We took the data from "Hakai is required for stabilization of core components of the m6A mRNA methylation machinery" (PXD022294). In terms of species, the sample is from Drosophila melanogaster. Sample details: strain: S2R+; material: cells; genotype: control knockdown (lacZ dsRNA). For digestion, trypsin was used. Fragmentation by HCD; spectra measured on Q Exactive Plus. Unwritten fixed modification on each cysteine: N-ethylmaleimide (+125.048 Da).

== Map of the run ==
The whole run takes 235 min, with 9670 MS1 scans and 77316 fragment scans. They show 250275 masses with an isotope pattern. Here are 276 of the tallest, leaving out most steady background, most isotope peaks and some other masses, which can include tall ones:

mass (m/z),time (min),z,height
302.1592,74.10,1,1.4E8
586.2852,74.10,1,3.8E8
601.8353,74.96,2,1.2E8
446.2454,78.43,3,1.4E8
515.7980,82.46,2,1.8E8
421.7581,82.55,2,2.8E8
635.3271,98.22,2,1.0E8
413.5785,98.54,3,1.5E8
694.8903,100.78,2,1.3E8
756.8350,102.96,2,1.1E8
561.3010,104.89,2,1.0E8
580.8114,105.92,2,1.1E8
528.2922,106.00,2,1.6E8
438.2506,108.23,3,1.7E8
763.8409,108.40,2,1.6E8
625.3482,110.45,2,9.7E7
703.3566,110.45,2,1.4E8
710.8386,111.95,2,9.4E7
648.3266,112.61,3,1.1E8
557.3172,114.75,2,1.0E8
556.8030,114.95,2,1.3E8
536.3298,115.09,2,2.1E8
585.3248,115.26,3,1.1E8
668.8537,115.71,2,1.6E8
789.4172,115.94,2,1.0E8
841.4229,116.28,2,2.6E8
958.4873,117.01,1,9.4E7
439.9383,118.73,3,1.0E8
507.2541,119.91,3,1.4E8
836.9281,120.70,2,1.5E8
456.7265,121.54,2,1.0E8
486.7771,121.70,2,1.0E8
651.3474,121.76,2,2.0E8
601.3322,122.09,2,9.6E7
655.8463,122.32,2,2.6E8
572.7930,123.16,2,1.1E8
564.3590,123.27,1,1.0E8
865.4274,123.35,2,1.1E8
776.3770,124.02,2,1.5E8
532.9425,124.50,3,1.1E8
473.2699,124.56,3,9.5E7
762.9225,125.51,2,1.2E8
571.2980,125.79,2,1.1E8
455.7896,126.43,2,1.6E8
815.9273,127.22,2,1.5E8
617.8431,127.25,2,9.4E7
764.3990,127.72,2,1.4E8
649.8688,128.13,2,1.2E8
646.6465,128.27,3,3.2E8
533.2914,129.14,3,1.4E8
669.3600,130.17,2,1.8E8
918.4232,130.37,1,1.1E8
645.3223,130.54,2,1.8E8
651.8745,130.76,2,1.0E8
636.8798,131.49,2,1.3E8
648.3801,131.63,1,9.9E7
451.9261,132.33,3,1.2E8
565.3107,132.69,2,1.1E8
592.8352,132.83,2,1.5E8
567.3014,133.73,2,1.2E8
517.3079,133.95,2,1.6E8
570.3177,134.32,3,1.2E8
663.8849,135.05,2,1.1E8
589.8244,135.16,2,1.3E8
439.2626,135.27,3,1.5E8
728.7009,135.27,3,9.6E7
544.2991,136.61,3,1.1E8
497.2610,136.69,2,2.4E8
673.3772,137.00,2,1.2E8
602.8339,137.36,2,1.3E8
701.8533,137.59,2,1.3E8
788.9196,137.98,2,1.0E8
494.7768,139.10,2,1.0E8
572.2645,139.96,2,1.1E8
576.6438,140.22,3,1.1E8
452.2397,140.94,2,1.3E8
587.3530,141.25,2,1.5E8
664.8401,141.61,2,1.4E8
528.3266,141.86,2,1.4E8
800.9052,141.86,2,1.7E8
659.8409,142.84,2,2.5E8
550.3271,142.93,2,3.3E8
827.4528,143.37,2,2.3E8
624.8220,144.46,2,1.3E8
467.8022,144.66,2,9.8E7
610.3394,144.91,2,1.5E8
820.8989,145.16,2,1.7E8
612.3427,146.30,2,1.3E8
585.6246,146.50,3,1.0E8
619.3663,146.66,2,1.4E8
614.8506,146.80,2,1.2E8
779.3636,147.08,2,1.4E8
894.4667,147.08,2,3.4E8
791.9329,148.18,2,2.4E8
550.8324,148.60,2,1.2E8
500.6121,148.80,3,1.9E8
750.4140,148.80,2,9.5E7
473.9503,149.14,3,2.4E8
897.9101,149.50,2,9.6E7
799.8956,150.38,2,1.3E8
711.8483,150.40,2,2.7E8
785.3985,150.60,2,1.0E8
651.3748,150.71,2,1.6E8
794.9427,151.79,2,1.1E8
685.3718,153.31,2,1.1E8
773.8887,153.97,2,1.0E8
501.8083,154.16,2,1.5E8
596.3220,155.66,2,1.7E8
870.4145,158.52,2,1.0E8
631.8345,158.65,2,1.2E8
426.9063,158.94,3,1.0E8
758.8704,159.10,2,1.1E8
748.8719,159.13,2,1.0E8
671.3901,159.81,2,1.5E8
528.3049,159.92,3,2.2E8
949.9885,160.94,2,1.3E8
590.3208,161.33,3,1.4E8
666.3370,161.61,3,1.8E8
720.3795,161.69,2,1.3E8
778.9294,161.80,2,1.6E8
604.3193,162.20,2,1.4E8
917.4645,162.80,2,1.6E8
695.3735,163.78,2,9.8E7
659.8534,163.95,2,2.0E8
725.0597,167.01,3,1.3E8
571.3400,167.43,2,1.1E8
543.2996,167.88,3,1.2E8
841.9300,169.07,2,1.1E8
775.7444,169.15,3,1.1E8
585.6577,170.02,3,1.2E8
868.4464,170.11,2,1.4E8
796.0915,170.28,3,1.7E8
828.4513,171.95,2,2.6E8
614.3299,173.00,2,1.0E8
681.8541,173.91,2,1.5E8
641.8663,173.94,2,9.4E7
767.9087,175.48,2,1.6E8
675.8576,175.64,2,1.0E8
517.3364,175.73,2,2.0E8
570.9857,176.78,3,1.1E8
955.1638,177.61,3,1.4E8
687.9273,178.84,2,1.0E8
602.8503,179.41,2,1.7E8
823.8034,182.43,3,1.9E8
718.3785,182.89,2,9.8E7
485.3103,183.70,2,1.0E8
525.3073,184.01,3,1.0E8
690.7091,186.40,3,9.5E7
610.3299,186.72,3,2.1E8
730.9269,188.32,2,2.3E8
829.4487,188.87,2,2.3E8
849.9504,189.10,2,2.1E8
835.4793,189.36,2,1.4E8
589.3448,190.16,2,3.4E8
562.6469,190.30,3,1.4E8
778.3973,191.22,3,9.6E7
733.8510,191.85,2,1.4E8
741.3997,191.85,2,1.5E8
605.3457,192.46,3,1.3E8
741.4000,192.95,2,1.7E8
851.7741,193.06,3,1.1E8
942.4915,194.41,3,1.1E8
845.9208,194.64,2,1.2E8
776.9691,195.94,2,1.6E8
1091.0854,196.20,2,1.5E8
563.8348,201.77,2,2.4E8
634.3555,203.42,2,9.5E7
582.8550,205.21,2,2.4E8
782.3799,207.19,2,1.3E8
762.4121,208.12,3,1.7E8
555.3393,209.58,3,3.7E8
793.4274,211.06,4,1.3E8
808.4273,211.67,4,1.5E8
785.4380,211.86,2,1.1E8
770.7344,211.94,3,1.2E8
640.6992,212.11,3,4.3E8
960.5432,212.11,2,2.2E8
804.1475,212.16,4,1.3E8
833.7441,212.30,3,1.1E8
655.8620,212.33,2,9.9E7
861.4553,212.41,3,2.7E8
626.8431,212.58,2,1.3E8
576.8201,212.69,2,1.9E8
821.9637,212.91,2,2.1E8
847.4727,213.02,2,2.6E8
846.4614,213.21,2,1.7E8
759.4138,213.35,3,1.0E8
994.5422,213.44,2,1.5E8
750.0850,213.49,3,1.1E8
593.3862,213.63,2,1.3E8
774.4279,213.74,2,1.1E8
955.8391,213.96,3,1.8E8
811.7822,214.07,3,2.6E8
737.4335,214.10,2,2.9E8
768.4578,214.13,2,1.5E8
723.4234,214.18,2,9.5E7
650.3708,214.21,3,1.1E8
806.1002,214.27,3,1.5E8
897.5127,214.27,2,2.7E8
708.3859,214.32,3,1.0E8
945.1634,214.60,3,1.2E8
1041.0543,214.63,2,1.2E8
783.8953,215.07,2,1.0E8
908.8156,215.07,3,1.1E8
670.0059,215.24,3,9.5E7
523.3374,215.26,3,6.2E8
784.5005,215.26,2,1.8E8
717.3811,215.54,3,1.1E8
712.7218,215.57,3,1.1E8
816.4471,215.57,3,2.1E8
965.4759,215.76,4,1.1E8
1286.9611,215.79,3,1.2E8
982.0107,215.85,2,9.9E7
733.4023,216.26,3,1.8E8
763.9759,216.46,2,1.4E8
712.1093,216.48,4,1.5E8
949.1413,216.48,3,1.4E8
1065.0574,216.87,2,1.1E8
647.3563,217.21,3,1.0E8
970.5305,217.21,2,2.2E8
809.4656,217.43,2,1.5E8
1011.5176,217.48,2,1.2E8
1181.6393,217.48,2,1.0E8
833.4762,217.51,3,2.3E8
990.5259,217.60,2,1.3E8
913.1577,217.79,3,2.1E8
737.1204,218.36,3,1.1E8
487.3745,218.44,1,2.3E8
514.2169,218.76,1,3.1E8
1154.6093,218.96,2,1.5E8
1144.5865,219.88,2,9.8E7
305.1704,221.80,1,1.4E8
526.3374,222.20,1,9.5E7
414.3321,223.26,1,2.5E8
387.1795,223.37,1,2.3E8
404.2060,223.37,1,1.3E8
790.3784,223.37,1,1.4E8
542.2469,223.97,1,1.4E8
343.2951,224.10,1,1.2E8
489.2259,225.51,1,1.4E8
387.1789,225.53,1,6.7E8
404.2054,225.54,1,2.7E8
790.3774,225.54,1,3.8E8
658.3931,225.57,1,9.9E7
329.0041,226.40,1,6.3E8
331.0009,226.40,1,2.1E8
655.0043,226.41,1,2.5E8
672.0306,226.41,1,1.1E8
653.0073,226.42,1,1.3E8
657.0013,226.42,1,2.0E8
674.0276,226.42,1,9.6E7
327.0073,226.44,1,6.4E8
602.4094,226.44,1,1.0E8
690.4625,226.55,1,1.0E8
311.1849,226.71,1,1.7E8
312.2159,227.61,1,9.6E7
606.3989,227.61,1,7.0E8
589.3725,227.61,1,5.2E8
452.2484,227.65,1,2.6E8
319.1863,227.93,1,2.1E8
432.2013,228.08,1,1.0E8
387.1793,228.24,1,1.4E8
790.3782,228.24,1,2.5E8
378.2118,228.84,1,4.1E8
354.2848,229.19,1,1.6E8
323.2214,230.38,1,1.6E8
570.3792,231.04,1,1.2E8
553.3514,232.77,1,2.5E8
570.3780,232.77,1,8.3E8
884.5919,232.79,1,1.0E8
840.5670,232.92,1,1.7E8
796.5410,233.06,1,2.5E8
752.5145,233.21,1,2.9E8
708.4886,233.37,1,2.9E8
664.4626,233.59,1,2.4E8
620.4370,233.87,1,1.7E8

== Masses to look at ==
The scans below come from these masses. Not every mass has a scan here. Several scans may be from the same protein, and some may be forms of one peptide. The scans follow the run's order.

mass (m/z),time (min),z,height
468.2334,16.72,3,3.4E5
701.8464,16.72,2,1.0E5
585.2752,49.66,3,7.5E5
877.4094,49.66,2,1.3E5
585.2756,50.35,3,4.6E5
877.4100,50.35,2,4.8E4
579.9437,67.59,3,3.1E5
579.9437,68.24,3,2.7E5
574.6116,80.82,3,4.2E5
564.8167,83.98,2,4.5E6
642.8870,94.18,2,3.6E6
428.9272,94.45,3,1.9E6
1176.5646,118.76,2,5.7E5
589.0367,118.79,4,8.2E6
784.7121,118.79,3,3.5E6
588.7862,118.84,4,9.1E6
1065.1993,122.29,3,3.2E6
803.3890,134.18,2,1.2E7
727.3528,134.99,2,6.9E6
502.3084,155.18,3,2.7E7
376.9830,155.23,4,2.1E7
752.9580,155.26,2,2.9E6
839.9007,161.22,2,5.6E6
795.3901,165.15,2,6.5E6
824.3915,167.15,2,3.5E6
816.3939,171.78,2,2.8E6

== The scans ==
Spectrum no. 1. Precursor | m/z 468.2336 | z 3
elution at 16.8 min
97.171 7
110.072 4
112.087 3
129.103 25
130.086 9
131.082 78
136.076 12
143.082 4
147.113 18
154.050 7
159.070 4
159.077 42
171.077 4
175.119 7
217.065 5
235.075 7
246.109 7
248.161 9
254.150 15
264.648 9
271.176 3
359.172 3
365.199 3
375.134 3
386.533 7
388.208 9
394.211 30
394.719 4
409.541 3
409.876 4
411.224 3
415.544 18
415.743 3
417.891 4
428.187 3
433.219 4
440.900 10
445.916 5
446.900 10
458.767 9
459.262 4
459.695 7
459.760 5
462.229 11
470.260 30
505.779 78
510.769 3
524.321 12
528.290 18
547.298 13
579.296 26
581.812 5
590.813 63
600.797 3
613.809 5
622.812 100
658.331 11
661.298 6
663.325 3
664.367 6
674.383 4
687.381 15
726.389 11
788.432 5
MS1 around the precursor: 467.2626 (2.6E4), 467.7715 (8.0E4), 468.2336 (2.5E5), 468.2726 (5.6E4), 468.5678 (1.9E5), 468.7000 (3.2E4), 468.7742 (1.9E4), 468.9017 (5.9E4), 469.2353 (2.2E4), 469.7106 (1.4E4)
Assigned peaks: 112.087 immonium R-NH3; 131.082 a2; 159.077 b2; 175.119 y1; 217.065 int(SM(ox)-H2O); 235.075 int(SM(ox)); 246.109 b3; 264.648 y5^2; 375.134 b4-H2O; 386.533 y11^3; 415.544 y12^3; 446.900 prec-CH4SO^3; 462.229 prec-H2O^3; 470.260 y9^2; 505.779 y10^2; 528.290 y5; 547.298 y11-CH4SO^2; 579.296 y11^2; 590.813 y12-CH4SO^2; 613.809 y12-H2O^2; 622.812 y12^2; 658.331 y13^2; 726.389 y7
Top hit: SASM(ox)AGRPTPAGQR
Assignment confidence: confident, 99%
Source protein: Secretory 24AB, isoform A (Sec24AB, A1Z813)

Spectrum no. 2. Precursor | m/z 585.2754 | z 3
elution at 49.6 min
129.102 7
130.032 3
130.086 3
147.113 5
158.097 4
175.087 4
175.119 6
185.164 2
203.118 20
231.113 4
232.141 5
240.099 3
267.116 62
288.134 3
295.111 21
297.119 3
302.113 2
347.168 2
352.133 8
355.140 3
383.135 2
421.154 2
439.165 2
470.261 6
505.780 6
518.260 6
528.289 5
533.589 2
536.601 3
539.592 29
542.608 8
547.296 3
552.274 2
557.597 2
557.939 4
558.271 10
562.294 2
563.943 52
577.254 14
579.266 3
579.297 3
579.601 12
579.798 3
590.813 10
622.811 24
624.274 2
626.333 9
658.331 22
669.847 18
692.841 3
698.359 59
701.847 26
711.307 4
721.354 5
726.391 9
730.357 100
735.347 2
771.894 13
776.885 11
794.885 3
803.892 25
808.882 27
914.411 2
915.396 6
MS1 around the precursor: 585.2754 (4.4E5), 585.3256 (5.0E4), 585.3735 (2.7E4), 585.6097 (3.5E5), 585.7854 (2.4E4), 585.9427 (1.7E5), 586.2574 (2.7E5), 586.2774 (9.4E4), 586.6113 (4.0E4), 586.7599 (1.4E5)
Against scan 1, the neutral mass is about 351.13 Da heavier. Shared peaks include that scan's y1, y5, y7, y9^2, y10^2, y11^2, y12^2 and y13^2.
Assigned peaks: 175.119 y1; 231.113 b2-CH4SO; 267.116 a2; 288.134 b3-CH4SO; 295.111 b2; 352.133 b3; 421.154 b4-H2O; 439.165 b4; 470.261 y9^2; 505.780 y10^2; 528.289 y5; 547.296 y11-CH4SO^2; 563.943 prec-CH4SO^3; 579.297 y11^2; 579.601 prec-NH3^3; 579.798 y11^2 iso1; 590.813 y12-CH4SO^2; 622.811 y12^2; 626.333 y13-CH4SO^2; 658.331 y13^2; 669.847 y14-CH4SO^2; 692.841 y14-H2O^2; 698.359 y15-CH4SO^2; 701.847 y14^2; 721.354 y15-H2O^2; 726.391 y7; 730.357 y15^2; 771.894 y16-CH4SO^2; 794.885 y16-H2O^2; 803.892 y16^2
Top hit: M(ox)FGSASM(ox)AGRPTPAGQR
Assignment confidence: confident, 99%
Source protein: Secretory 24AB, isoform A (Sec24AB, A1Z813)

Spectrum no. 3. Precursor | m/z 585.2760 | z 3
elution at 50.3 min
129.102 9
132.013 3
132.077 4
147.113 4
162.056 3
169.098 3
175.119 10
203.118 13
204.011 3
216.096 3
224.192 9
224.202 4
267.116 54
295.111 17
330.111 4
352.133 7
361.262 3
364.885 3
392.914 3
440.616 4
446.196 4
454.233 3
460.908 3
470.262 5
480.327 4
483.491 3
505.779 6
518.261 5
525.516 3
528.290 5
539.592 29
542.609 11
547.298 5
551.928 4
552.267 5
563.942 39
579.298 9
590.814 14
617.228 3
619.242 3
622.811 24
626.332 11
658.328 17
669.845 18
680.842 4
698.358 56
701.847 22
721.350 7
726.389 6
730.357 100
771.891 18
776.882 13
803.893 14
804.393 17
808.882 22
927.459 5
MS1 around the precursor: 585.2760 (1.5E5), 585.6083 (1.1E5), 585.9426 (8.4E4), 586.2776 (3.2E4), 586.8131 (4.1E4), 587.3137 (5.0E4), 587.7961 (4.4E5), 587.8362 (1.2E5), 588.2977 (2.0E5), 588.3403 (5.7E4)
Same precursor as scan 2. The peaks in common include scan 2's y9^2, y10^2, y11^2, y12^2, y13^2, y14^2, y15^2 and y16^2.
Assigned peaks: 169.098 int(PA); 175.119 y1; 216.096 int(GSA); 267.116 a2; 295.111 b2; 352.133 b3; 470.262 y9^2; 505.779 y10^2; 528.290 y5; 547.298 y11-CH4SO^2; 563.942 prec-CH4SO^3; 579.298 y11^2; 590.814 y12-CH4SO^2; 622.811 y12^2; 626.332 y13-CH4SO^2; 658.328 y13^2; 669.845 y14-CH4SO^2; 698.358 y15-CH4SO^2; 701.847 y14^2; 721.350 y15-H2O^2; 726.389 y7; 730.357 y15^2; 771.891 y16-CH4SO^2; 803.893 y16^2; 804.393 y16^2 iso1
Top hit: M(ox)FGSASM(ox)AGRPTPAGQR
Assignment confidence: confident, 99%
Source protein: Secretory 24AB, isoform A (Sec24AB, A1Z813)

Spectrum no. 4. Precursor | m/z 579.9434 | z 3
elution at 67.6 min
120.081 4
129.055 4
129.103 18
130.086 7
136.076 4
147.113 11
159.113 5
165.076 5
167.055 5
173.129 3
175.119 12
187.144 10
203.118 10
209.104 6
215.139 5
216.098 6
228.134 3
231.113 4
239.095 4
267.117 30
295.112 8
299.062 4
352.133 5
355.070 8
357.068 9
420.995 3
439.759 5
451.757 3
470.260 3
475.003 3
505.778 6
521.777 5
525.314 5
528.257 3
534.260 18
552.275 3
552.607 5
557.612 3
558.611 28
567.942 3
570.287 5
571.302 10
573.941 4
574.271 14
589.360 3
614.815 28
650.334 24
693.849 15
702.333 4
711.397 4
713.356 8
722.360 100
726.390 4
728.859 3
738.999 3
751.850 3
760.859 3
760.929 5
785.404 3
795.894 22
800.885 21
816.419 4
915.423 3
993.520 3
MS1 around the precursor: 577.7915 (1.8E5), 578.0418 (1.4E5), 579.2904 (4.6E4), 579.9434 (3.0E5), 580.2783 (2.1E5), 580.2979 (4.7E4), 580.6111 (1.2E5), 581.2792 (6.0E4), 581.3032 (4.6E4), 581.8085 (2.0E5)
Compared with scan 2, the neutral mass is about 16.00 Da lighter. The peaks in common include that scan's b2, b3, y1, y7, y9^2 and y10^2. Moved by the same mass, divided by the ion's charge: scan 2's y11^2 to 571.302, y12^2 to 614.815, y13^2 to 650.334, y14^2 to 693.849, y15^2 to 722.360.
Assigned peaks: 120.081 immonium F; 175.119 y1; 216.098 int(GSA); 231.113 b2-CH4SO; 267.117 a2; 295.112 b2; 352.133 b3; 470.260 y9^2; 505.778 y10^2; 552.275 int(PTPAGQ); 558.611 prec-CH4SO^3; 571.302 y11^2; 573.941 prec-H2O^3; 574.271 prec-NH3^3; 614.815 y12^2; 650.334 y13^2; 693.849 y14^2; 713.356 y15-H2O^2; 722.360 y15^2; 726.390 y7; 795.894 y16^2; 993.520 y10-NH3
Top hit: M(ox)FGSASMAGRPTPAGQR
Assignment confidence: confident, 99%
Source protein: Secretory 24AB, isoform A (Sec24AB, A1Z813)

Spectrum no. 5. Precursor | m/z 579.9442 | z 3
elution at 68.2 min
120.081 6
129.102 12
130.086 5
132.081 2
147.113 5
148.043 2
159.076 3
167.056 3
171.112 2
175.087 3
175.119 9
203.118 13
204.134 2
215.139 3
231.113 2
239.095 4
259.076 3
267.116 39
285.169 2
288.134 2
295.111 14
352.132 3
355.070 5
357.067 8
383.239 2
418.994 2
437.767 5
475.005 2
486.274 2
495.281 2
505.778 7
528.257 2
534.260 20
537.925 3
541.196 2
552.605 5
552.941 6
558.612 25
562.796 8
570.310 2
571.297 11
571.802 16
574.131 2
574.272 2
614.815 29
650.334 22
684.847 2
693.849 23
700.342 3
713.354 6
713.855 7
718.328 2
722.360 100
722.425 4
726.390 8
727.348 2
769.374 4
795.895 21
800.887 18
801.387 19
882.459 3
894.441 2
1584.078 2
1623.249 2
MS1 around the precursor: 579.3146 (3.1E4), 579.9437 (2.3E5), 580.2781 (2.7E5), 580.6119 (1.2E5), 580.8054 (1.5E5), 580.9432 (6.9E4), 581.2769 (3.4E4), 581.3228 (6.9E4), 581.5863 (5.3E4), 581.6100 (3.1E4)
Same precursor as scan 4. Recurring here: scan 4's y7, y10^2, y11^2, y12^2, y13^2, y14^2, y15^2 and y16^2.
Assigned peaks: 120.081 immonium F; 159.076 int(SA); 175.119 y1; 231.113 b2-CH4SO; 267.116 a2; 285.169 y2-H2O; 288.134 b3-CH4SO; 295.111 b2; 352.132 b3; 505.778 y10^2; 558.612 prec-CH4SO^3; 571.297 y11^2; 574.272 prec-NH3^3; 614.815 y12^2; 650.334 y13^2; 684.847 y14-H2O^2; 693.849 y14^2; 713.354 y15-H2O^2; 713.855 y15-H2O^2 iso1; 718.328 b15^2; 722.360 y15^2; 726.390 y7; 795.895 y16^2
Top hit: M(ox)FGSASMAGRPTPAGQR
Assignment confidence: confident, 99%
Source protein: Secretory 24AB, isoform A (Sec24AB, A1Z813)

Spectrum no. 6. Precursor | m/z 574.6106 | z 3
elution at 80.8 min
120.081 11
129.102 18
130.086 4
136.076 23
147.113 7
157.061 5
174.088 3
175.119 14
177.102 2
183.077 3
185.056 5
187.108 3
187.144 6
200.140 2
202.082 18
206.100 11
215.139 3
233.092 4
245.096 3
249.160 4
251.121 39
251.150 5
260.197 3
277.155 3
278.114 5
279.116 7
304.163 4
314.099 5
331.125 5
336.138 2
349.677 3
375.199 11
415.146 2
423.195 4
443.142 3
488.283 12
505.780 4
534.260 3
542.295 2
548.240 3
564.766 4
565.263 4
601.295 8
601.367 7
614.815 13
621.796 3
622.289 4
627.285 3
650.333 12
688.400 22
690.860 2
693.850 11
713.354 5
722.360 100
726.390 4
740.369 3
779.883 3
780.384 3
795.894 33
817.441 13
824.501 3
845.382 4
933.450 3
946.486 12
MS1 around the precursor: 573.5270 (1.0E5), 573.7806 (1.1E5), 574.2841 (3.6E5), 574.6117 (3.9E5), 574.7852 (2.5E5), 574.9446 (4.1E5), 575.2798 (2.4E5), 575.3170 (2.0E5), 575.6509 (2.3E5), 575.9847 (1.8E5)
Compared with scan 4, this peptide measures about 16.00 Da lighter. Shared peaks include scan 4's y1, y7, y10^2, y12^2, y13^2, y14^2, y15^2 and y16^2. Shifted by that mass: that scan's b2 to 279.116, b3 to 336.138.
Assigned peaks: 120.081 immonium F; 175.119 y1; 251.121 a2; 279.116 b2; 336.138 b3; 505.780 y10^2; 614.815 y12^2; 650.333 y13^2; 693.850 y14^2; 713.354 y15-H2O^2; 722.360 y15^2; 726.390 y7; 795.894 y16^2
Top hit: MFGSASMAGRPTPAGQR
Assignment confidence: confident, 99%
Source protein: Secretory 24AB, isoform A (Sec24AB, A1Z813)

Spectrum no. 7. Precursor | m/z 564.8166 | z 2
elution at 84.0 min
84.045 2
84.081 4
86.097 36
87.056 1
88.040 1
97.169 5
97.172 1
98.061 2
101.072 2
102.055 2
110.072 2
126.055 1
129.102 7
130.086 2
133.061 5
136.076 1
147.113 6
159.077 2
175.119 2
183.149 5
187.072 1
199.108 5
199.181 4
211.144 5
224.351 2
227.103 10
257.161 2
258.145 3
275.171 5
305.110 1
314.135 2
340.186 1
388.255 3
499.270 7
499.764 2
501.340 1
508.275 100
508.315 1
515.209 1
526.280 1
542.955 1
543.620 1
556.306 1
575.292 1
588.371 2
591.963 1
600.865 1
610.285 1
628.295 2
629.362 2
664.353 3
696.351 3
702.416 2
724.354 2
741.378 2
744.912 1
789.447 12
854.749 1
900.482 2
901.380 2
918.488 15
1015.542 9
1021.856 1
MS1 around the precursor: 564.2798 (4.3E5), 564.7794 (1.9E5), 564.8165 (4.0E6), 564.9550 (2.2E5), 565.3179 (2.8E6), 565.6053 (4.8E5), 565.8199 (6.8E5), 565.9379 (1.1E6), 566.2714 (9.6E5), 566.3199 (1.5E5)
Assigned peaks: 84.045 immonium E-H2O; 84.081 immonium K-NH3; 86.097 immonium L/I; 87.056 immonium N; 101.072 immonium Q; 102.055 immonium E; 129.102 y1-H2O; 130.086 y1-NH3; 147.113 y1; 183.149 a2; 199.108 int(PE-CO); 211.144 b2; 227.103 int(PE); 257.161 y2-H2O; 258.145 y2-NH3; 275.171 y2; 314.135 int(PES); 340.186 b3; 388.255 y3; 499.270 y9-H2O^2; 499.764 y9-NH3^2; 501.340 y4; 508.275 y9^2; 515.209 int(PESNS); 556.306 prec-NH3^2; 588.371 y5; 610.285 b6-H2O; 628.295 b6; 702.416 y6; 724.354 b7-NH3; 741.378 b7; 789.447 y7; 900.482 y8-H2O; 918.488 y8; 1015.542 y9
Top hit: IPESNSLLQK
Assignment confidence: confident, 99%
Source protein: Secretory 24AB, isoform A (Sec24AB, A1Z813)

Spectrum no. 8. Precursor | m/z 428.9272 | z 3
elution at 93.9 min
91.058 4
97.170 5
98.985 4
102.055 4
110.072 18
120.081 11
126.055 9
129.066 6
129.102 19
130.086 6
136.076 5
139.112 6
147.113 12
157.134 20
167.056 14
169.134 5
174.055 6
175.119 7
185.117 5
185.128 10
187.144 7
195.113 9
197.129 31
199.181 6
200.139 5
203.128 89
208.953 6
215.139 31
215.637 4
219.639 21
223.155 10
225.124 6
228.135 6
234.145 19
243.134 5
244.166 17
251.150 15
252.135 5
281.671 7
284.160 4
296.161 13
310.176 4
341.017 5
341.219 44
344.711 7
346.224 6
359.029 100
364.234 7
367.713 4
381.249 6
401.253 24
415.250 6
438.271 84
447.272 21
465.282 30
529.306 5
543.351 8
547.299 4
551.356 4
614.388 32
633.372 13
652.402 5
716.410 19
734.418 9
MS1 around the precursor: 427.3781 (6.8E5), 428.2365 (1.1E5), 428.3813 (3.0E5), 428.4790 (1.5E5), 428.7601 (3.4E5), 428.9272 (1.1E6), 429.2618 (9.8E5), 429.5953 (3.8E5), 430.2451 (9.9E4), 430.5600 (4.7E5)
Assigned peaks: 110.072 immonium H; 129.102 y1-H2O; 130.086 y1-NH3; 147.113 y1; 219.639 y4^2; 223.155 a2; 244.166 y2; 251.150 b2; 281.671 b5^2; 341.219 y3; 346.224 b3-H2O; 364.234 b3; 367.713 b7^2; 415.250 b8-H2O^2; 438.271 y4; 447.272 b4-H2O; 465.282 b4; 551.356 y5; 633.372 b6; 652.402 y6; 716.410 b7-H2O; 734.418 b7
Top hit: HILTPATLPPPK
Assignment confidence: confident, 99%
Source protein: Secretory 24AB, isoform A (Sec24AB, A1Z813)

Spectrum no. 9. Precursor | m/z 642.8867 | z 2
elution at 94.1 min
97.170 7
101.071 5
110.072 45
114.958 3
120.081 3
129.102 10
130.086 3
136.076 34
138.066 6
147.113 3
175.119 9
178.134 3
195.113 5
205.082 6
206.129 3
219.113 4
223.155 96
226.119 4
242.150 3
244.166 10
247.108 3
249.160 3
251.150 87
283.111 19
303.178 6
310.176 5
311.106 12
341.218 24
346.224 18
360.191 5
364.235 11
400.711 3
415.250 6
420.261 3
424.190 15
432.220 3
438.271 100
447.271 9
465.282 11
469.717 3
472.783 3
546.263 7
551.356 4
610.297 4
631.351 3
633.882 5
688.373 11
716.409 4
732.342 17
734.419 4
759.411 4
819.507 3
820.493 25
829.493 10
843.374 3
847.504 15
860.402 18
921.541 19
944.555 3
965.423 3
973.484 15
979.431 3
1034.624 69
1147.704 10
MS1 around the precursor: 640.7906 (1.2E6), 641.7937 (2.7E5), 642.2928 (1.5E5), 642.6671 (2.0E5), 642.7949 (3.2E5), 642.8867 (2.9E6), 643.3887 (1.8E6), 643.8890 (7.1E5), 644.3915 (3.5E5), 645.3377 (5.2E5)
The same neutral mass as scan 8, at another charge and at about the same time. Shared peaks include that scan's b3, b4, b7, y1, y2, y3, y4 and y5.
Assigned peaks: 110.072 immonium H; 129.102 y1-H2O; 130.086 y1-NH3; 147.113 y1; 195.113 int(PP); 223.155 a2; 244.166 y2; 251.150 b2; 341.218 y3; 346.224 b3-H2O; 364.235 b3; 415.250 b8-H2O^2; 420.261 y4-H2O; 438.271 y4; 447.271 b4-H2O; 465.282 b4; 472.783 b9^2; 551.356 y5; 633.882 prec-H2O^2; 716.409 b7-H2O; 734.419 b7; 819.507 a8; 820.493 y8; 829.493 b8-H2O; 847.504 b8; 921.541 y9; 944.555 b9; 1034.624 y10; 1147.704 y11
Top hit: HILTPATLPPPK
Assignment confidence: confident, 99%
Source protein: Secretory 24AB, isoform A (Sec24AB, A1Z813)

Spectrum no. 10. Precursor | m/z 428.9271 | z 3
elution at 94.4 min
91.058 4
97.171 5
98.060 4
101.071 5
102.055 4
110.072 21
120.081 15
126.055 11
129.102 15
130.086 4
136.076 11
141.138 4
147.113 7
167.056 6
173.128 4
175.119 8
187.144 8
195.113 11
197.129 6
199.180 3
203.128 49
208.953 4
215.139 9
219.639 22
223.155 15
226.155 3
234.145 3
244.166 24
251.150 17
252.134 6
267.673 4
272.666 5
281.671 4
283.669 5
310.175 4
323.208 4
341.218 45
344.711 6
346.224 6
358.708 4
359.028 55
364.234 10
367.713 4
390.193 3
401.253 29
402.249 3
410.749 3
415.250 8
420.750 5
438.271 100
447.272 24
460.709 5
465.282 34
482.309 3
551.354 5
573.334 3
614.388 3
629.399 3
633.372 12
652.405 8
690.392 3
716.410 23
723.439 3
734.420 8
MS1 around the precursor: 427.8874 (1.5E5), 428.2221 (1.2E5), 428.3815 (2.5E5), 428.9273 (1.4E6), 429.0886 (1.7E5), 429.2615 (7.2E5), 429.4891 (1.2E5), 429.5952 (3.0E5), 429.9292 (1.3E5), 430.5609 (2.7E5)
The same precursor as scan 8 and at about the same time. Shared peaks include that scan's b7^2, y1, y2, y3, y4, y4^2, y5 and y6.
Assigned peaks: 110.072 immonium H; 129.102 y1-H2O; 130.086 y1-NH3; 147.113 y1; 187.144 int(LT-CO); 195.113 int(PP); 197.129 int(LT-H2O); 215.139 int(LT); 219.639 y4^2; 223.155 a2; 226.155 y2-H2O; 244.166 y2; 251.150 b2; 272.666 b5-H2O^2; 281.671 b5^2; 323.208 y3-H2O; 341.218 y3; 346.224 b3-H2O; 358.708 b7-H2O^2; 364.234 b3; 367.713 b7^2; 410.749 y8^2; 415.250 b8-H2O^2; 438.271 y4; 447.272 b4-H2O; 465.282 b4; 551.354 y5; 633.372 b6; 652.405 y6; 716.410 b7-H2O; 723.439 y7; 734.420 b7
Top hit: HILTPATLPPPK
Assignment confidence: confident, 99%
Source protein: Secretory 24AB, isoform A (Sec24AB, A1Z813)

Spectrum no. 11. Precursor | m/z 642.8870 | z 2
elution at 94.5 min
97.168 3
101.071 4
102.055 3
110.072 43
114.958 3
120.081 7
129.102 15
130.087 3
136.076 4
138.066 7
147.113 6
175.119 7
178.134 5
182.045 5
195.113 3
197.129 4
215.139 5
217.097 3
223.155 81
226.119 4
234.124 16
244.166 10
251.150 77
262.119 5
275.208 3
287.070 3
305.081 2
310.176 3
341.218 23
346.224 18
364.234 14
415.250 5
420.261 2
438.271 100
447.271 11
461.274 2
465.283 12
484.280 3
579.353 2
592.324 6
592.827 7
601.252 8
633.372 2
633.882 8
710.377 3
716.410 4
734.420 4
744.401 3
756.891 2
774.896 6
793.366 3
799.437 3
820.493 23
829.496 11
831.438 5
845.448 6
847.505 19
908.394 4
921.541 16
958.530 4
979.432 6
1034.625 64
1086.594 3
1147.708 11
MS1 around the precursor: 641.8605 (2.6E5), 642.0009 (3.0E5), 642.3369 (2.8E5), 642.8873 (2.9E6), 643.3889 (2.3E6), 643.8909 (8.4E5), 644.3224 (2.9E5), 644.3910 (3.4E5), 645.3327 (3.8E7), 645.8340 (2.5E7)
The same neutral mass as scan 10, in a different charge state and at about the same time. The peaks in common include scan 10's b3, b4, b6, b7, y1, y2, y3 and y4.
Assigned peaks: 110.072 immonium H; 129.102 y1-H2O; 130.087 y1-NH3; 147.113 y1; 195.113 int(PP); 197.129 int(LT-H2O); 215.139 int(LT); 223.155 a2; 244.166 y2; 251.150 b2; 341.218 y3; 346.224 b3-H2O; 364.234 b3; 415.250 b8-H2O^2; 420.261 y4-H2O; 438.271 y4; 447.271 b4-H2O; 461.274 y9^2; 465.283 b4; 633.372 b6; 633.882 prec-H2O^2; 716.410 b7-H2O; 734.420 b7; 820.493 y8; 829.496 b8-H2O; 847.505 b8; 921.541 y9; 1034.625 y10; 1147.708 y11
Top hit: HILTPATLPPPK
Assignment confidence: confident, 99%
Source protein: Secretory 24AB, isoform A (Sec24AB, A1Z813)

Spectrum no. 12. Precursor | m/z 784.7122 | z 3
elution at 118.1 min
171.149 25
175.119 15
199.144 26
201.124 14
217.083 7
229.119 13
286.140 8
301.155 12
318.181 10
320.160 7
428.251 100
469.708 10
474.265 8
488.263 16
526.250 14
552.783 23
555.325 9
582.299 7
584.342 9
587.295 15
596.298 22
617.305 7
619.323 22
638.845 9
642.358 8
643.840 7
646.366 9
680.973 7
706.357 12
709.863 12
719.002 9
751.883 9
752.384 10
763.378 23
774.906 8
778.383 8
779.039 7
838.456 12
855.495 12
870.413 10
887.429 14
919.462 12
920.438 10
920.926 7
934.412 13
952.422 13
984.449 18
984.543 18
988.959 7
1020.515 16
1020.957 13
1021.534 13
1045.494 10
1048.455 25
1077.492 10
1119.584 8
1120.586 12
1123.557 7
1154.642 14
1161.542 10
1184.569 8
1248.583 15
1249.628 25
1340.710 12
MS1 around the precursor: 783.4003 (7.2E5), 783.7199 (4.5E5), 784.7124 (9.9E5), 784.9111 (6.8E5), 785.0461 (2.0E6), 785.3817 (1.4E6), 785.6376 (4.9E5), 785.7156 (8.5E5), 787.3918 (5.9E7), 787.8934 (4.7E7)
Assigned peaks: 171.149 a2; 175.119 y1; 199.144 b2; 488.263 b8^2; 552.783 b9^2; 555.325 y5-CH4SO; 587.295 b10-H2O^2; 596.298 b10^2; 619.323 y5; 642.358 y6-CH4SO; 643.840 b11-H2O^2; 680.973 y16^3; 706.357 y6; 709.863 b12^2; 763.378 prec-CH4SO^3; 779.039 prec-NH3^3; 838.456 b7; 870.413 y7-CH4SO; 934.412 y7; 952.422 y15^2; 988.959 y16-CH4SO^2; 1020.957 y16^2; 1045.494 y17-CH4SO^2; 1048.455 y8; 1077.492 y17^2; 1161.542 y9; 1184.569 y10-CH4SO; 1248.583 y10
Top hit: VVLHNQFHESINCSPSIM(ox)R
Assignment confidence: confident, 99%
Source protein: Secretory 24AB, isoform A (Sec24AB, A1Z813)

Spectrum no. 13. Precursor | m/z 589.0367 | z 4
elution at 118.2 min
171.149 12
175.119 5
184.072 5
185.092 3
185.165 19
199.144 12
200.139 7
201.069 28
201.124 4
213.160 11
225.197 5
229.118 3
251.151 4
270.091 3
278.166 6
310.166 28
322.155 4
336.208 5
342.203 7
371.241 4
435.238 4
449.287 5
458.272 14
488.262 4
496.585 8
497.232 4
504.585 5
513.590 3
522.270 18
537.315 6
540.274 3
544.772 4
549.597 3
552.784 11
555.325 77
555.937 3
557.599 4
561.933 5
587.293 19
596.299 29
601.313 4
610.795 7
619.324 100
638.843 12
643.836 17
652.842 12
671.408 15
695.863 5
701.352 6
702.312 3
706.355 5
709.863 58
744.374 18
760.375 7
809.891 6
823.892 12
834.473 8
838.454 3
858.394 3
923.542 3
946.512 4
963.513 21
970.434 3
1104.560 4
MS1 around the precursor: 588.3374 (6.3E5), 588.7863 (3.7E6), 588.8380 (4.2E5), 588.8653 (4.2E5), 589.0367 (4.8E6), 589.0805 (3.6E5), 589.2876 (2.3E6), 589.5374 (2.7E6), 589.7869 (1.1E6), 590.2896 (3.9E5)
Assigned peaks: 171.149 a2; 175.119 y1; 185.092 int(SP); 185.165 int(VL-CO); 199.144 b2; 201.124 int(SI); 213.160 int(VL); 251.151 int(LH); 278.166 y5-CH4SO^2; 310.166 y5^2; 322.155 y2; 371.241 y3-CH4SO; 435.238 y3; 449.287 b4; 458.272 y4-CH4SO; 488.262 b8^2; 522.270 y4; 549.597 b13^3; 552.784 b9^2; 555.325 y5-CH4SO; 587.293 b10-H2O^2; 596.299 b10^2; 601.313 y5-H2O; 619.324 y5; 643.836 b11-H2O^2; 652.842 b11^2; 701.352 b12-NH3^2; 706.355 y6; 709.863 b12^2; 823.892 b13^2; 838.454 b7; 858.394 b14-H2O^2; 1104.560 b9
Top hit: VVLHNQFHESINCSPSIM(ox)R selected as M+1
Assignment confidence: confident, 99%
Source protein: Secretory 24AB, isoform A (Sec24AB, A1Z813)

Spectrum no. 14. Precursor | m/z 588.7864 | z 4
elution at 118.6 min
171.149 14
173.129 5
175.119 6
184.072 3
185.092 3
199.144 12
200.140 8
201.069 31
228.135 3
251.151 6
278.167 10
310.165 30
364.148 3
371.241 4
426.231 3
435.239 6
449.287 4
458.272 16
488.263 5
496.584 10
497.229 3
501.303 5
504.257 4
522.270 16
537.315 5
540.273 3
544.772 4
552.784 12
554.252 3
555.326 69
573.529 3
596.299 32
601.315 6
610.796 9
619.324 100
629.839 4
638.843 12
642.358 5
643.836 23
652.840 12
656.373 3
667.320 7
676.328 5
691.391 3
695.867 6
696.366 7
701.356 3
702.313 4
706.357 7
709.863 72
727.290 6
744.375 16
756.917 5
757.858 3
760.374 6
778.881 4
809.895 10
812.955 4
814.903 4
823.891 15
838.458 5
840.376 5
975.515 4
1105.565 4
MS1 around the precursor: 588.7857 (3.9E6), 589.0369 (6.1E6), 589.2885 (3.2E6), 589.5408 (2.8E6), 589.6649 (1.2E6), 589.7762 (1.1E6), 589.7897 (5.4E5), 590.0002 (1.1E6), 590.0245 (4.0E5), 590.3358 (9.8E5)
Same neutral mass as scan 12, at another charge. The peaks in common include that scan's b7, b8^2, b9^2, b10^2, b12^2, y1, y5 and y6.
Assigned peaks: 171.149 a2; 175.119 y1; 185.092 int(SP); 199.144 b2; 200.140 int(IN-CO); 228.135 int(IN); 251.151 int(LH); 278.167 y5-CH4SO^2; 310.165 y5^2; 371.241 y3-CH4SO; 435.239 y3; 449.287 b4; 458.272 y4-CH4SO; 488.263 b8^2; 504.257 y4-H2O; 522.270 y4; 552.784 b9^2; 555.326 y5-CH4SO; 596.299 b10^2; 601.315 y5-H2O; 619.324 y5; 642.358 y6-CH4SO; 643.836 b11-H2O^2; 652.840 b11^2; 691.391 b6; 701.356 b12-NH3^2; 706.357 y6; 709.863 b12^2; 823.891 b13^2; 838.458 b7; 975.515 b8
Top hit: VVLHNQFHESINCSPSIM(ox)R
Assignment confidence: confident, 99%
Source protein: Secretory 24AB, isoform A (Sec24AB, A1Z813)

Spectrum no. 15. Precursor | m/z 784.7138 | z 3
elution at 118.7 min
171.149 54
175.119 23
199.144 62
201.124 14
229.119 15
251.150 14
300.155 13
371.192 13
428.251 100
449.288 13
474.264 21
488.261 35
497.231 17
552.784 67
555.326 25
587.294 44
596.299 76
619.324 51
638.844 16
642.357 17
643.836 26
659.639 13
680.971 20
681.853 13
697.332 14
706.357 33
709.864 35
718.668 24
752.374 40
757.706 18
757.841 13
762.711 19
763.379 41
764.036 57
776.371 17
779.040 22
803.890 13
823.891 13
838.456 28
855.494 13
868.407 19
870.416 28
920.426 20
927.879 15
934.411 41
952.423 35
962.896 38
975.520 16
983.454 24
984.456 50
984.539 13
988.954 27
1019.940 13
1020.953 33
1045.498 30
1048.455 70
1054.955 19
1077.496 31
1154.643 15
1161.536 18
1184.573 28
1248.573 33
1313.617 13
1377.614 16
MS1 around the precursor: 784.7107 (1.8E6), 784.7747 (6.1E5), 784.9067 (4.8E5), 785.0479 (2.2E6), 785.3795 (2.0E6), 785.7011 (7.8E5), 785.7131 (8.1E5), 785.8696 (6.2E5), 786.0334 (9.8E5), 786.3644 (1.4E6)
Same neutral mass as scan 14, in a different charge state and at about the same time. The peaks in common include scan 14's b8^2, b9^2, b10^2, b12^2, b13^2, y1, y5 and y6.
Assigned peaks: 171.149 a2; 175.119 y1; 199.144 b2; 201.124 int(SI); 251.150 int(LH); 449.288 b4; 488.261 b8^2; 552.784 b9^2; 555.326 y5-CH4SO; 587.294 b10-H2O^2; 596.299 b10^2; 619.324 y5; 642.357 y6-CH4SO; 643.836 b11-H2O^2; 680.971 y16^3; 706.357 y6; 709.864 b12^2; 718.668 y17^3; 757.841 y12^2; 763.379 prec-CH4SO^3; 779.040 prec-NH3^3; 823.891 b13^2; 838.456 b7; 870.416 y7-CH4SO; 920.426 y15-CH4SO^2; 934.411 y7; 952.423 y15^2; 975.520 b8; 984.456 y8-CH4SO; 988.954 y16-CH4SO^2; 1020.953 y16^2; 1045.498 y17-CH4SO^2; 1048.455 y8; 1077.496 y17^2; 1161.536 y9; 1184.573 y10-CH4SO; 1248.573 y10; 1313.617 y11-CH4SO; 1377.614 y11
Top hit: VVLHNQFHESINCSPSIM(ox)R
Assignment confidence: confident, 99%
Source protein: Secretory 24AB, isoform A (Sec24AB, A1Z813)

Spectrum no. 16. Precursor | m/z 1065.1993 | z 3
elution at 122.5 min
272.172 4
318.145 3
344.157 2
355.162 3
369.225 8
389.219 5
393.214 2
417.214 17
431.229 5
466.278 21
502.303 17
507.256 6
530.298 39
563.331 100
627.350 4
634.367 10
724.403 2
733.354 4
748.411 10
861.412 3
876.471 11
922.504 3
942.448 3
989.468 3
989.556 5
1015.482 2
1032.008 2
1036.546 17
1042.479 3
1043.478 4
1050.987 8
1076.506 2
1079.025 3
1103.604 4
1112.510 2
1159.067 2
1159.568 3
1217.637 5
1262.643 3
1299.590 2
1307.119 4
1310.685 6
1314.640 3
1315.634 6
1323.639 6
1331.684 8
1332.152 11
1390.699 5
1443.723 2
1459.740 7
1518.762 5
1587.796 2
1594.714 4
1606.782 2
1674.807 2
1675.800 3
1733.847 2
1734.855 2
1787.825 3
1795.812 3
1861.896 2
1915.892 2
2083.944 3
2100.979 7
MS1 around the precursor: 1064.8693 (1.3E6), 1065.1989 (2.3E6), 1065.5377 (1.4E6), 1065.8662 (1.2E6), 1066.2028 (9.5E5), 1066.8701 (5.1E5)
Assigned peaks: 272.172 y2; 318.145 int(PYG); 344.157 int(QQS); 355.162 int(PEQ); 369.225 y3; 389.219 int(PPPP); 393.214 int(PPPT); 417.214 int(PYGV); 431.229 b4; 466.278 y4; 502.303 a5; 507.256 int(PPPTN); 530.298 b5; 563.331 y5; 627.350 b6; 634.367 y6; 724.403 b7; 748.411 y7; 876.471 y8; 922.504 b9; 989.556 y9; 1036.546 b10; 1079.025 y19^2; 1103.604 y10; 1217.637 y11; 1262.643 b12; 1323.639 y24-NH3^2; 1331.684 y12; 1332.152 y24^2; 1390.699 b13; 1459.740 y13; 1518.762 b14; 1587.796 y14; 1733.847 b16; 1734.855 b16 iso1; 1861.896 b17
Top hit: IPYGVPPPTNPEQQSQQNNNLQNAPPPPR selected as M+1
Assignment confidence: confident, 98%
Source protein: Secretory 24AB, isoform A (Sec24AB, A1Z813)

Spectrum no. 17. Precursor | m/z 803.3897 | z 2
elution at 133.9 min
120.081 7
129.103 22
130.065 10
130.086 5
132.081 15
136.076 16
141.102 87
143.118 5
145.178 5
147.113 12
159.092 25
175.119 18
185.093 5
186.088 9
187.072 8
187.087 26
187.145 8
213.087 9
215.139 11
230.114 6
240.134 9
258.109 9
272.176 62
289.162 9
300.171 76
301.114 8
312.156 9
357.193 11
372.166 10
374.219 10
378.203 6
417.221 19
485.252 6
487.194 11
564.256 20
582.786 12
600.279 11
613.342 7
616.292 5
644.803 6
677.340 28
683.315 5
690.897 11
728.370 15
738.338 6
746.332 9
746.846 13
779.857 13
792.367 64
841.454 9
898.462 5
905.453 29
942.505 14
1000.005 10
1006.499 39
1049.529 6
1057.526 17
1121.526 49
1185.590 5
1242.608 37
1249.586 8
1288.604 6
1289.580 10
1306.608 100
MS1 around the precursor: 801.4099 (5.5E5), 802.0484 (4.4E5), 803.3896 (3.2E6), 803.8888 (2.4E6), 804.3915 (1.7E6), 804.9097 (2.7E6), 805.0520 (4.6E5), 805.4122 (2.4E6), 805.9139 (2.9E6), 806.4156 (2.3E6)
Assigned peaks: 159.092 immonium W; 175.119 y1; 186.088 int(GQ); 187.145 int(TI-CO); 215.139 int(TI); 272.176 a2; 289.162 y2; 300.171 b2; 301.114 int(GQD); 357.193 b3; 372.166 int(WGQ); 417.221 y3; 485.252 b4; 487.194 int(WGQD); 564.256 y4; 600.279 b5; 613.342 y5-CH4SO; 616.292 y10-H2O^2; 644.803 y11-H2O^2; 677.340 y5; 683.315 b6-H2O; 728.370 y6-CH4SO; 738.338 y12-NH3^2; 746.846 y12^2; 792.367 y6; 841.454 y7-CH4SO; 905.453 y7; 942.505 y8-CH4SO; 1006.499 y8; 1057.526 y9-CH4SO; 1121.526 y9; 1185.590 y10-CH4SO; 1242.608 y11-CH4SO; 1249.586 y10; 1288.604 y11-H2O; 1289.580 y11-NH3; 1306.608 y11
Top hit: LWGQDTIDLM(ox)QNR
Assignment confidence: confident, 99%
Source protein: Secretory 24AB, isoform A (Sec24AB, A1Z813)

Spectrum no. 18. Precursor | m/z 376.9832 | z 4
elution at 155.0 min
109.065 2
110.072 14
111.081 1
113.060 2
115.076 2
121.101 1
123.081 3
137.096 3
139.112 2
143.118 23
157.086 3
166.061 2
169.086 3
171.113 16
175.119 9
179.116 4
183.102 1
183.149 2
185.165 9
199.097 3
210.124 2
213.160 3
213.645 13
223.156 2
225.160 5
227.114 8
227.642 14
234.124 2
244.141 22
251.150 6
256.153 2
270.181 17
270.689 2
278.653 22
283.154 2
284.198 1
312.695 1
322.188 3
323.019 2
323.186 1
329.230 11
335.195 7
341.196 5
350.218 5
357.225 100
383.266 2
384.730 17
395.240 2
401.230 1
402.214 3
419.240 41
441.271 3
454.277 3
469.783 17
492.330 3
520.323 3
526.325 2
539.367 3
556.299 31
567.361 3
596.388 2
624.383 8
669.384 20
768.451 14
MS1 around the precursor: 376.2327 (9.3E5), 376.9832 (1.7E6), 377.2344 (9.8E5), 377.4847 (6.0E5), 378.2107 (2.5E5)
Assigned peaks: 110.072 immonium H; 143.118 int(LG-CO); 171.113 int(LG); 175.119 y1; 179.116 b3^2; 185.165 int(IV-CO); 210.124 y3^2; 213.160 int(IV); 223.156 int(IH-CO); 227.114 b2-NH3; 227.642 b4^2; 244.141 b2; 251.150 int(IH); 270.181 int(GIV); 278.653 y4^2; 284.198 int(LGI); 312.695 b6^2; 322.188 y2; 329.230 a3; 335.195 y5^2; 350.218 int(VIH); 357.225 b3; 383.266 int(LGIV); 384.730 y6^2; 401.230 y3-H2O; 402.214 y3-NH3; 419.240 y3; 441.271 y7^2; 454.277 b4; 469.783 y8^2; 526.325 y9^2; 539.367 a5; 556.299 y4; 567.361 b5; 596.388 a6; 624.383 b6; 669.384 y5; 768.451 y6
Top hit: SRLPLGIVIHPFR
Assignment confidence: confident, 99%
Source protein: Secretory 24AB, isoform A (Sec24AB, A1Z813)

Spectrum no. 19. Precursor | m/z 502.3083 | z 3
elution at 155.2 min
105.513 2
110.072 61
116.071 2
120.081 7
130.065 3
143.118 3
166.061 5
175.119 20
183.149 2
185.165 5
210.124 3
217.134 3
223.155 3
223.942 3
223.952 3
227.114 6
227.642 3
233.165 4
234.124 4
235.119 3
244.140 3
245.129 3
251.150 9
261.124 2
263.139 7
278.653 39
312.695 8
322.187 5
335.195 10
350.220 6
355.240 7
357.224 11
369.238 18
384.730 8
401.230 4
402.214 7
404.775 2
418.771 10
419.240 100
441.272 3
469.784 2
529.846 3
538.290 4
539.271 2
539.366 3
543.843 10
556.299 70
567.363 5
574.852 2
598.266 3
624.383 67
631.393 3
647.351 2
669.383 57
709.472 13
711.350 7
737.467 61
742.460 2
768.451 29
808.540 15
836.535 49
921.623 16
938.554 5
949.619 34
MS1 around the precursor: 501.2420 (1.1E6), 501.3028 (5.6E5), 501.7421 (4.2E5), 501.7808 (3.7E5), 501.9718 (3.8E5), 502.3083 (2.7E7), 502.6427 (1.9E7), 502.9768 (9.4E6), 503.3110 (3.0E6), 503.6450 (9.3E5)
Same neutral mass as scan 18, at another charge and at about the same time. Shared peaks include scan 18's y4, y4^2, y5, y5^2, y6, y6^2, y7^2 and y8^2.
Assigned peaks: 110.072 immonium H; 120.081 immonium F; 175.119 y1; 210.124 y3^2; 217.134 int(PF-CO); 223.155 int(IH-CO); 227.114 b2-NH3; 227.642 b4^2; 235.119 int(HP); 244.140 b2; 245.129 int(PF); 251.150 int(IH); 278.653 y4^2; 312.695 b6^2; 322.187 y2; 335.195 y5^2; 350.220 int(VIH); 357.224 b3; 369.238 b7^2; 384.730 y6^2; 401.230 y3-H2O; 402.214 y3-NH3; 418.771 b8^2; 419.240 y3; 441.272 y7^2; 469.784 y8^2; 538.290 y4-H2O; 539.271 y4-NH3; 539.366 a5; 543.843 b10^2; 556.299 y4; 567.363 b5; 574.852 y10^2; 624.383 b6; 631.393 y11^2; 669.383 y5; 709.472 a7; 737.467 b7; 768.451 y6; 808.540 a8; 836.535 b8; 921.623 a9; 938.554 y8; 949.619 b9
Top hit: SRLPLGIVIHPFR
Assignment confidence: confident, 99%
Source protein: Secretory 24AB, isoform A (Sec24AB, A1Z813)

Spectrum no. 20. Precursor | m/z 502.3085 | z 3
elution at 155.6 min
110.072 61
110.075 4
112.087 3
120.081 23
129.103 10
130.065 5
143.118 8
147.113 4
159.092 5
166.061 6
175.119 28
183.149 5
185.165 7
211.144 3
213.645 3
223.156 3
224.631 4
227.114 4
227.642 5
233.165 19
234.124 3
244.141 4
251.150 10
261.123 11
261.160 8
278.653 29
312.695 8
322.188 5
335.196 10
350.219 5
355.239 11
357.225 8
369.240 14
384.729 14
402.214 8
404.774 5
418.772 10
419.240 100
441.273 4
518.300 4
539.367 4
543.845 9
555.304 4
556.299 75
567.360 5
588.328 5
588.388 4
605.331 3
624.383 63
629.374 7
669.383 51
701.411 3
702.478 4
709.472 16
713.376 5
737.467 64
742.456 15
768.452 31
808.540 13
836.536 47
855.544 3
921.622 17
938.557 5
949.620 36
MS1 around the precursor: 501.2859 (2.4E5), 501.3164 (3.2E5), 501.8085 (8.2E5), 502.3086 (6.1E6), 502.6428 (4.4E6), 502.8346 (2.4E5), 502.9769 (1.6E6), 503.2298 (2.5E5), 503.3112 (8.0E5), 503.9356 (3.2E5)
Same neutral mass as scan 18, at another charge. Recurring here: scan 18's y3, y4, y4^2, y5, y5^2, y6, y6^2 and y7^2.
Assigned peaks: 110.072 immonium H; 112.087 immonium R-NH3; 120.081 immonium F; 175.119 y1; 183.149 int(LP-CO); 211.144 int(LP); 223.156 int(IH-CO); 227.114 b2-NH3; 227.642 b4^2; 244.141 b2; 251.150 int(IH); 278.653 y4^2; 312.695 b6^2; 322.188 y2; 335.196 y5^2; 350.219 int(VIH); 357.225 b3; 369.240 b7^2; 384.729 y6^2; 402.214 y3-NH3; 418.772 b8^2; 419.240 y3; 441.273 y7^2; 539.367 a5; 543.845 b10^2; 556.299 y4; 567.360 b5; 624.383 b6; 669.383 y5; 709.472 a7; 737.467 b7; 768.452 y6; 808.540 a8; 836.536 b8; 921.622 a9; 938.557 y8; 949.620 b9
Top hit: SRLPLGIVIHPFR
Assignment confidence: confident, 99%
Source protein: Secretory 24AB, isoform A (Sec24AB, A1Z813)

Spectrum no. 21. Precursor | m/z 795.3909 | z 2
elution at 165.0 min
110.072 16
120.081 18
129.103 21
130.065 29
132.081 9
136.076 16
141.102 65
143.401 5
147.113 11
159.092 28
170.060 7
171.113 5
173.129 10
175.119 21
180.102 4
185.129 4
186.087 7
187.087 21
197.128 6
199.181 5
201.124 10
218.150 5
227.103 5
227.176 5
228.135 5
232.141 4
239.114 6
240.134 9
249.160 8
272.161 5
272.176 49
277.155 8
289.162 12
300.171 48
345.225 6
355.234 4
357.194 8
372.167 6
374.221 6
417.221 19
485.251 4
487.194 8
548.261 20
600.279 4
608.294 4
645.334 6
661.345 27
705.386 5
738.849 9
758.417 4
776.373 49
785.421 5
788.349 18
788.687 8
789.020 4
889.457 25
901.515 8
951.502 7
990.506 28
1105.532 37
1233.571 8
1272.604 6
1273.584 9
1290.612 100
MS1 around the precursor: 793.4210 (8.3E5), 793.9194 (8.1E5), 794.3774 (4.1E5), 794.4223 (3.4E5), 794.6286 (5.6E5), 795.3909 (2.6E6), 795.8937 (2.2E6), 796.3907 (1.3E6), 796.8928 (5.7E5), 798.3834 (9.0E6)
Against scan 17, this peptide measures about 16.00 Da lighter. Shared peaks include scan 17's b2, b3, b4, b5, y1, y2 and y3. Shifted by that mass: that scan's y4 to 548.261, y5 to 661.345, y6 to 776.373, y7 to 889.457, y8 to 990.506.
Assigned peaks: 159.092 immonium W; 175.119 y1; 186.087 int(GQ); 272.176 a2; 289.162 y2; 300.171 b2; 357.194 b3; 372.167 int(WGQ); 417.221 y3; 485.251 b4; 487.194 int(WGQD); 548.261 y4; 600.279 b5; 608.294 y10-H2O^2; 661.345 y5; 738.849 y12^2; 776.373 y6; 889.457 y7; 990.506 y8; 1105.532 y9; 1272.604 y11-H2O; 1273.584 y11-NH3; 1290.612 y11
Top hit: LWGQDTIDLMQNR
Assignment confidence: confident, 99%
Source protein: Secretory 24AB, isoform A (Sec24AB, A1Z813)

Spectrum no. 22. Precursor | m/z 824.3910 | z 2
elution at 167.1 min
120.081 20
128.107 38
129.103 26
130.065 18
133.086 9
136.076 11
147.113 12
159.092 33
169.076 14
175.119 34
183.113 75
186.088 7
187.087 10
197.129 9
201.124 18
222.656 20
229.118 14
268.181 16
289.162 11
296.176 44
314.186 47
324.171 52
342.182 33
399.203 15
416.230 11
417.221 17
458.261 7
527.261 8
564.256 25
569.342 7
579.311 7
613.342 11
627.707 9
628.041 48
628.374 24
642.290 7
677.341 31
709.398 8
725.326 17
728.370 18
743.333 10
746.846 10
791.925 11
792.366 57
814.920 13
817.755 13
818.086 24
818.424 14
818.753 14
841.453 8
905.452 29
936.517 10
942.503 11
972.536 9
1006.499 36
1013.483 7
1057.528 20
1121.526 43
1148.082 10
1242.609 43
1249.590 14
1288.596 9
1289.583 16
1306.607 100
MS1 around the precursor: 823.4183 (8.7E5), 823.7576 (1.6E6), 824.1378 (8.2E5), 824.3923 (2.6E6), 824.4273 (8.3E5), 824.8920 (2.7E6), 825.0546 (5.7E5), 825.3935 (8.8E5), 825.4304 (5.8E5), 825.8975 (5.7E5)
Compared with scan 17, this peptide measures about 42.00 Da heavier. The peaks in common include scan 17's y5, y6, y7, y8, y9, y10, y11 and y12^2. Shifted by that mass: scan 17's b2 to 342.182, b3 to 399.203, b4 to 527.261, b5 to 642.290.
Assigned peaks: 128.107 a1; 159.092 immonium W; 175.119 y1; 186.088 int(GQ); 201.124 int(ID-CO); 229.118 int(ID); 289.162 y2; 314.186 a2; 324.171 b2-H2O; 342.182 b2; 399.203 b3; 417.221 y3; 527.261 b4; 564.256 y4; 613.342 y5-CH4SO; 642.290 b5; 677.341 y5; 725.326 b6-H2O; 728.370 y6-CH4SO; 743.333 b6; 746.846 y12^2; 792.366 y6; 841.453 y7-CH4SO; 905.452 y7; 942.503 y8-CH4SO; 1006.499 y8; 1057.528 y9-CH4SO; 1121.526 y9; 1242.609 y11-CH4SO; 1249.590 y10; 1288.596 y11-H2O; 1289.583 y11-NH3; 1306.607 y11
Top hit: (ac)-LWGQDTIDLM(ox)QNR
Assignment confidence: likely, 80%
Source protein: Secretory 24AB, isoform A (Sec24AB, A1Z813), if the peptide is right

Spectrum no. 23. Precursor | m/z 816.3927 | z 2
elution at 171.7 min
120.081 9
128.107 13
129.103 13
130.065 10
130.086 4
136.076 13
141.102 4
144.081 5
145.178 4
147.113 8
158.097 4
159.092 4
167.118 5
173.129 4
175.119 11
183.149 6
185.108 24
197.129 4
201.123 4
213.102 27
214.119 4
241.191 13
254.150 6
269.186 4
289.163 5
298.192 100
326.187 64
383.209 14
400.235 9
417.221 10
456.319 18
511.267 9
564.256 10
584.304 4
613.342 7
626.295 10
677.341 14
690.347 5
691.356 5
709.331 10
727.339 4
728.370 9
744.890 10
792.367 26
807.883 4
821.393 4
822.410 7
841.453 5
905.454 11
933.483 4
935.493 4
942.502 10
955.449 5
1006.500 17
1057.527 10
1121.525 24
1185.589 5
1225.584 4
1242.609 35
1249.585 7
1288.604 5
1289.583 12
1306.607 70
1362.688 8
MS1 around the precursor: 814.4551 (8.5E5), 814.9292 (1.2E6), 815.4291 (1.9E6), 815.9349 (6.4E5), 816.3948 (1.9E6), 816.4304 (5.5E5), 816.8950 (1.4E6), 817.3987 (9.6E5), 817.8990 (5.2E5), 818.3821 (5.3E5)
Compared with scan 17, the neutral mass is about 26.01 Da heavier. Recurring here: that scan's y4, y5, y6, y7, y8, y9, y10 and y11. Moved by the same mass: scan 17's b3 to 383.209, b4 to 511.267, b5 to 626.295.
Assigned peaks: 159.092 immonium W; 175.119 y1; 289.163 y2; 298.192 a2; 326.187 b2; 383.209 b3; 417.221 y3; 511.267 b4; 564.256 y4; 613.342 y5-CH4SO; 626.295 b5; 677.341 y5; 709.331 b6-H2O; 727.339 b6; 728.370 y6-CH4SO; 792.367 y6; 807.883 prec-NH3^2; 822.410 b7-H2O; 841.453 y7-CH4SO; 905.454 y7; 942.502 y8-CH4SO; 955.449 b8; 1006.500 y8; 1057.527 y9-CH4SO; 1121.525 y9; 1185.589 y10-CH4SO; 1242.609 y11-CH4SO; 1249.585 y10; 1288.604 y11-H2O; 1289.583 y11-NH3; 1306.607 y11
Top hit: (+26)-LWGQDTIDLM(ox)QNR
Assignment confidence: likely, 80%
Source protein: Secretory 24AB, isoform A (Sec24AB, A1Z813), if the peptide is right

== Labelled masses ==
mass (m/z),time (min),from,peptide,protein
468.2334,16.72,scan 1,SASM(ox)AGRPTPAGQR,Sec24AB
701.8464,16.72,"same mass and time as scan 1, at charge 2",SASM(ox)AGRPTPAGQR,Sec24AB
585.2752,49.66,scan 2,M(ox)FGSASM(ox)AGRPTPAGQR,Sec24AB
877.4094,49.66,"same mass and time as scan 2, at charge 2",M(ox)FGSASM(ox)AGRPTPAGQR,Sec24AB
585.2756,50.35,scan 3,M(ox)FGSASM(ox)AGRPTPAGQR,Sec24AB
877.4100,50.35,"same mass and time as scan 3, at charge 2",M(ox)FGSASM(ox)AGRPTPAGQR,Sec24AB
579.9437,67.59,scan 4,M(ox)FGSASMAGRPTPAGQR,Sec24AB
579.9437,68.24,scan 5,M(ox)FGSASMAGRPTPAGQR,Sec24AB
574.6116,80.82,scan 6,MFGSASMAGRPTPAGQR,Sec24AB
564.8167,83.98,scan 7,IPESNSLLQK,Sec24AB
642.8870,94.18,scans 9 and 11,HILTPATLPPPK,Sec24AB
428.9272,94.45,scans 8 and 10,HILTPATLPPPK,Sec24AB
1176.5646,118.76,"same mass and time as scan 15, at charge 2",VVLHNQFHESINCSPSIM(ox)R,Sec24AB
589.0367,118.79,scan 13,VVLHNQFHESINCSPSIM(ox)R selected as M+1,Sec24AB
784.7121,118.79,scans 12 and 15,VVLHNQFHESINCSPSIM(ox)R,Sec24AB
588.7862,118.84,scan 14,VVLHNQFHESINCSPSIM(ox)R,Sec24AB
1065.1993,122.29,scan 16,IPYGVPPPTNPEQQSQQNNNLQNAPPPPR selected as M+1,Sec24AB
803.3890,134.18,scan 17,LWGQDTIDLM(ox)QNR,Sec24AB
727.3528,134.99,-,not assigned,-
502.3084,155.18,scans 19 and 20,SRLPLGIVIHPFR,Sec24AB
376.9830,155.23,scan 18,SRLPLGIVIHPFR,Sec24AB
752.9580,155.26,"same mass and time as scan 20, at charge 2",SRLPLGIVIHPFR,Sec24AB
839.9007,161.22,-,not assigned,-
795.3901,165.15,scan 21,LWGQDTIDLMQNR,Sec24AB
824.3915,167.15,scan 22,(ac)-LWGQDTIDLM(ox)QNR (uncertain),"Sec24AB, if the peptide is right"
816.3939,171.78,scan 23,(+26)-LWGQDTIDLM(ox)QNR (uncertain),"Sec24AB, if the peptide is right"

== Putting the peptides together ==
- Scans 1, 2, 3, 4, 5, 6, 7, 8, 9, 10, 11, 12, 13, 14, 15, 16, 17, 18, 19, 20 and 21: 8 peptides of Secretory 24AB, isoform A (Sec24AB, A1Z813). These scans cover residues 268-313, 425-468 and 474-496 of its 1184 residues. Scans 22 and 23 may belong here too.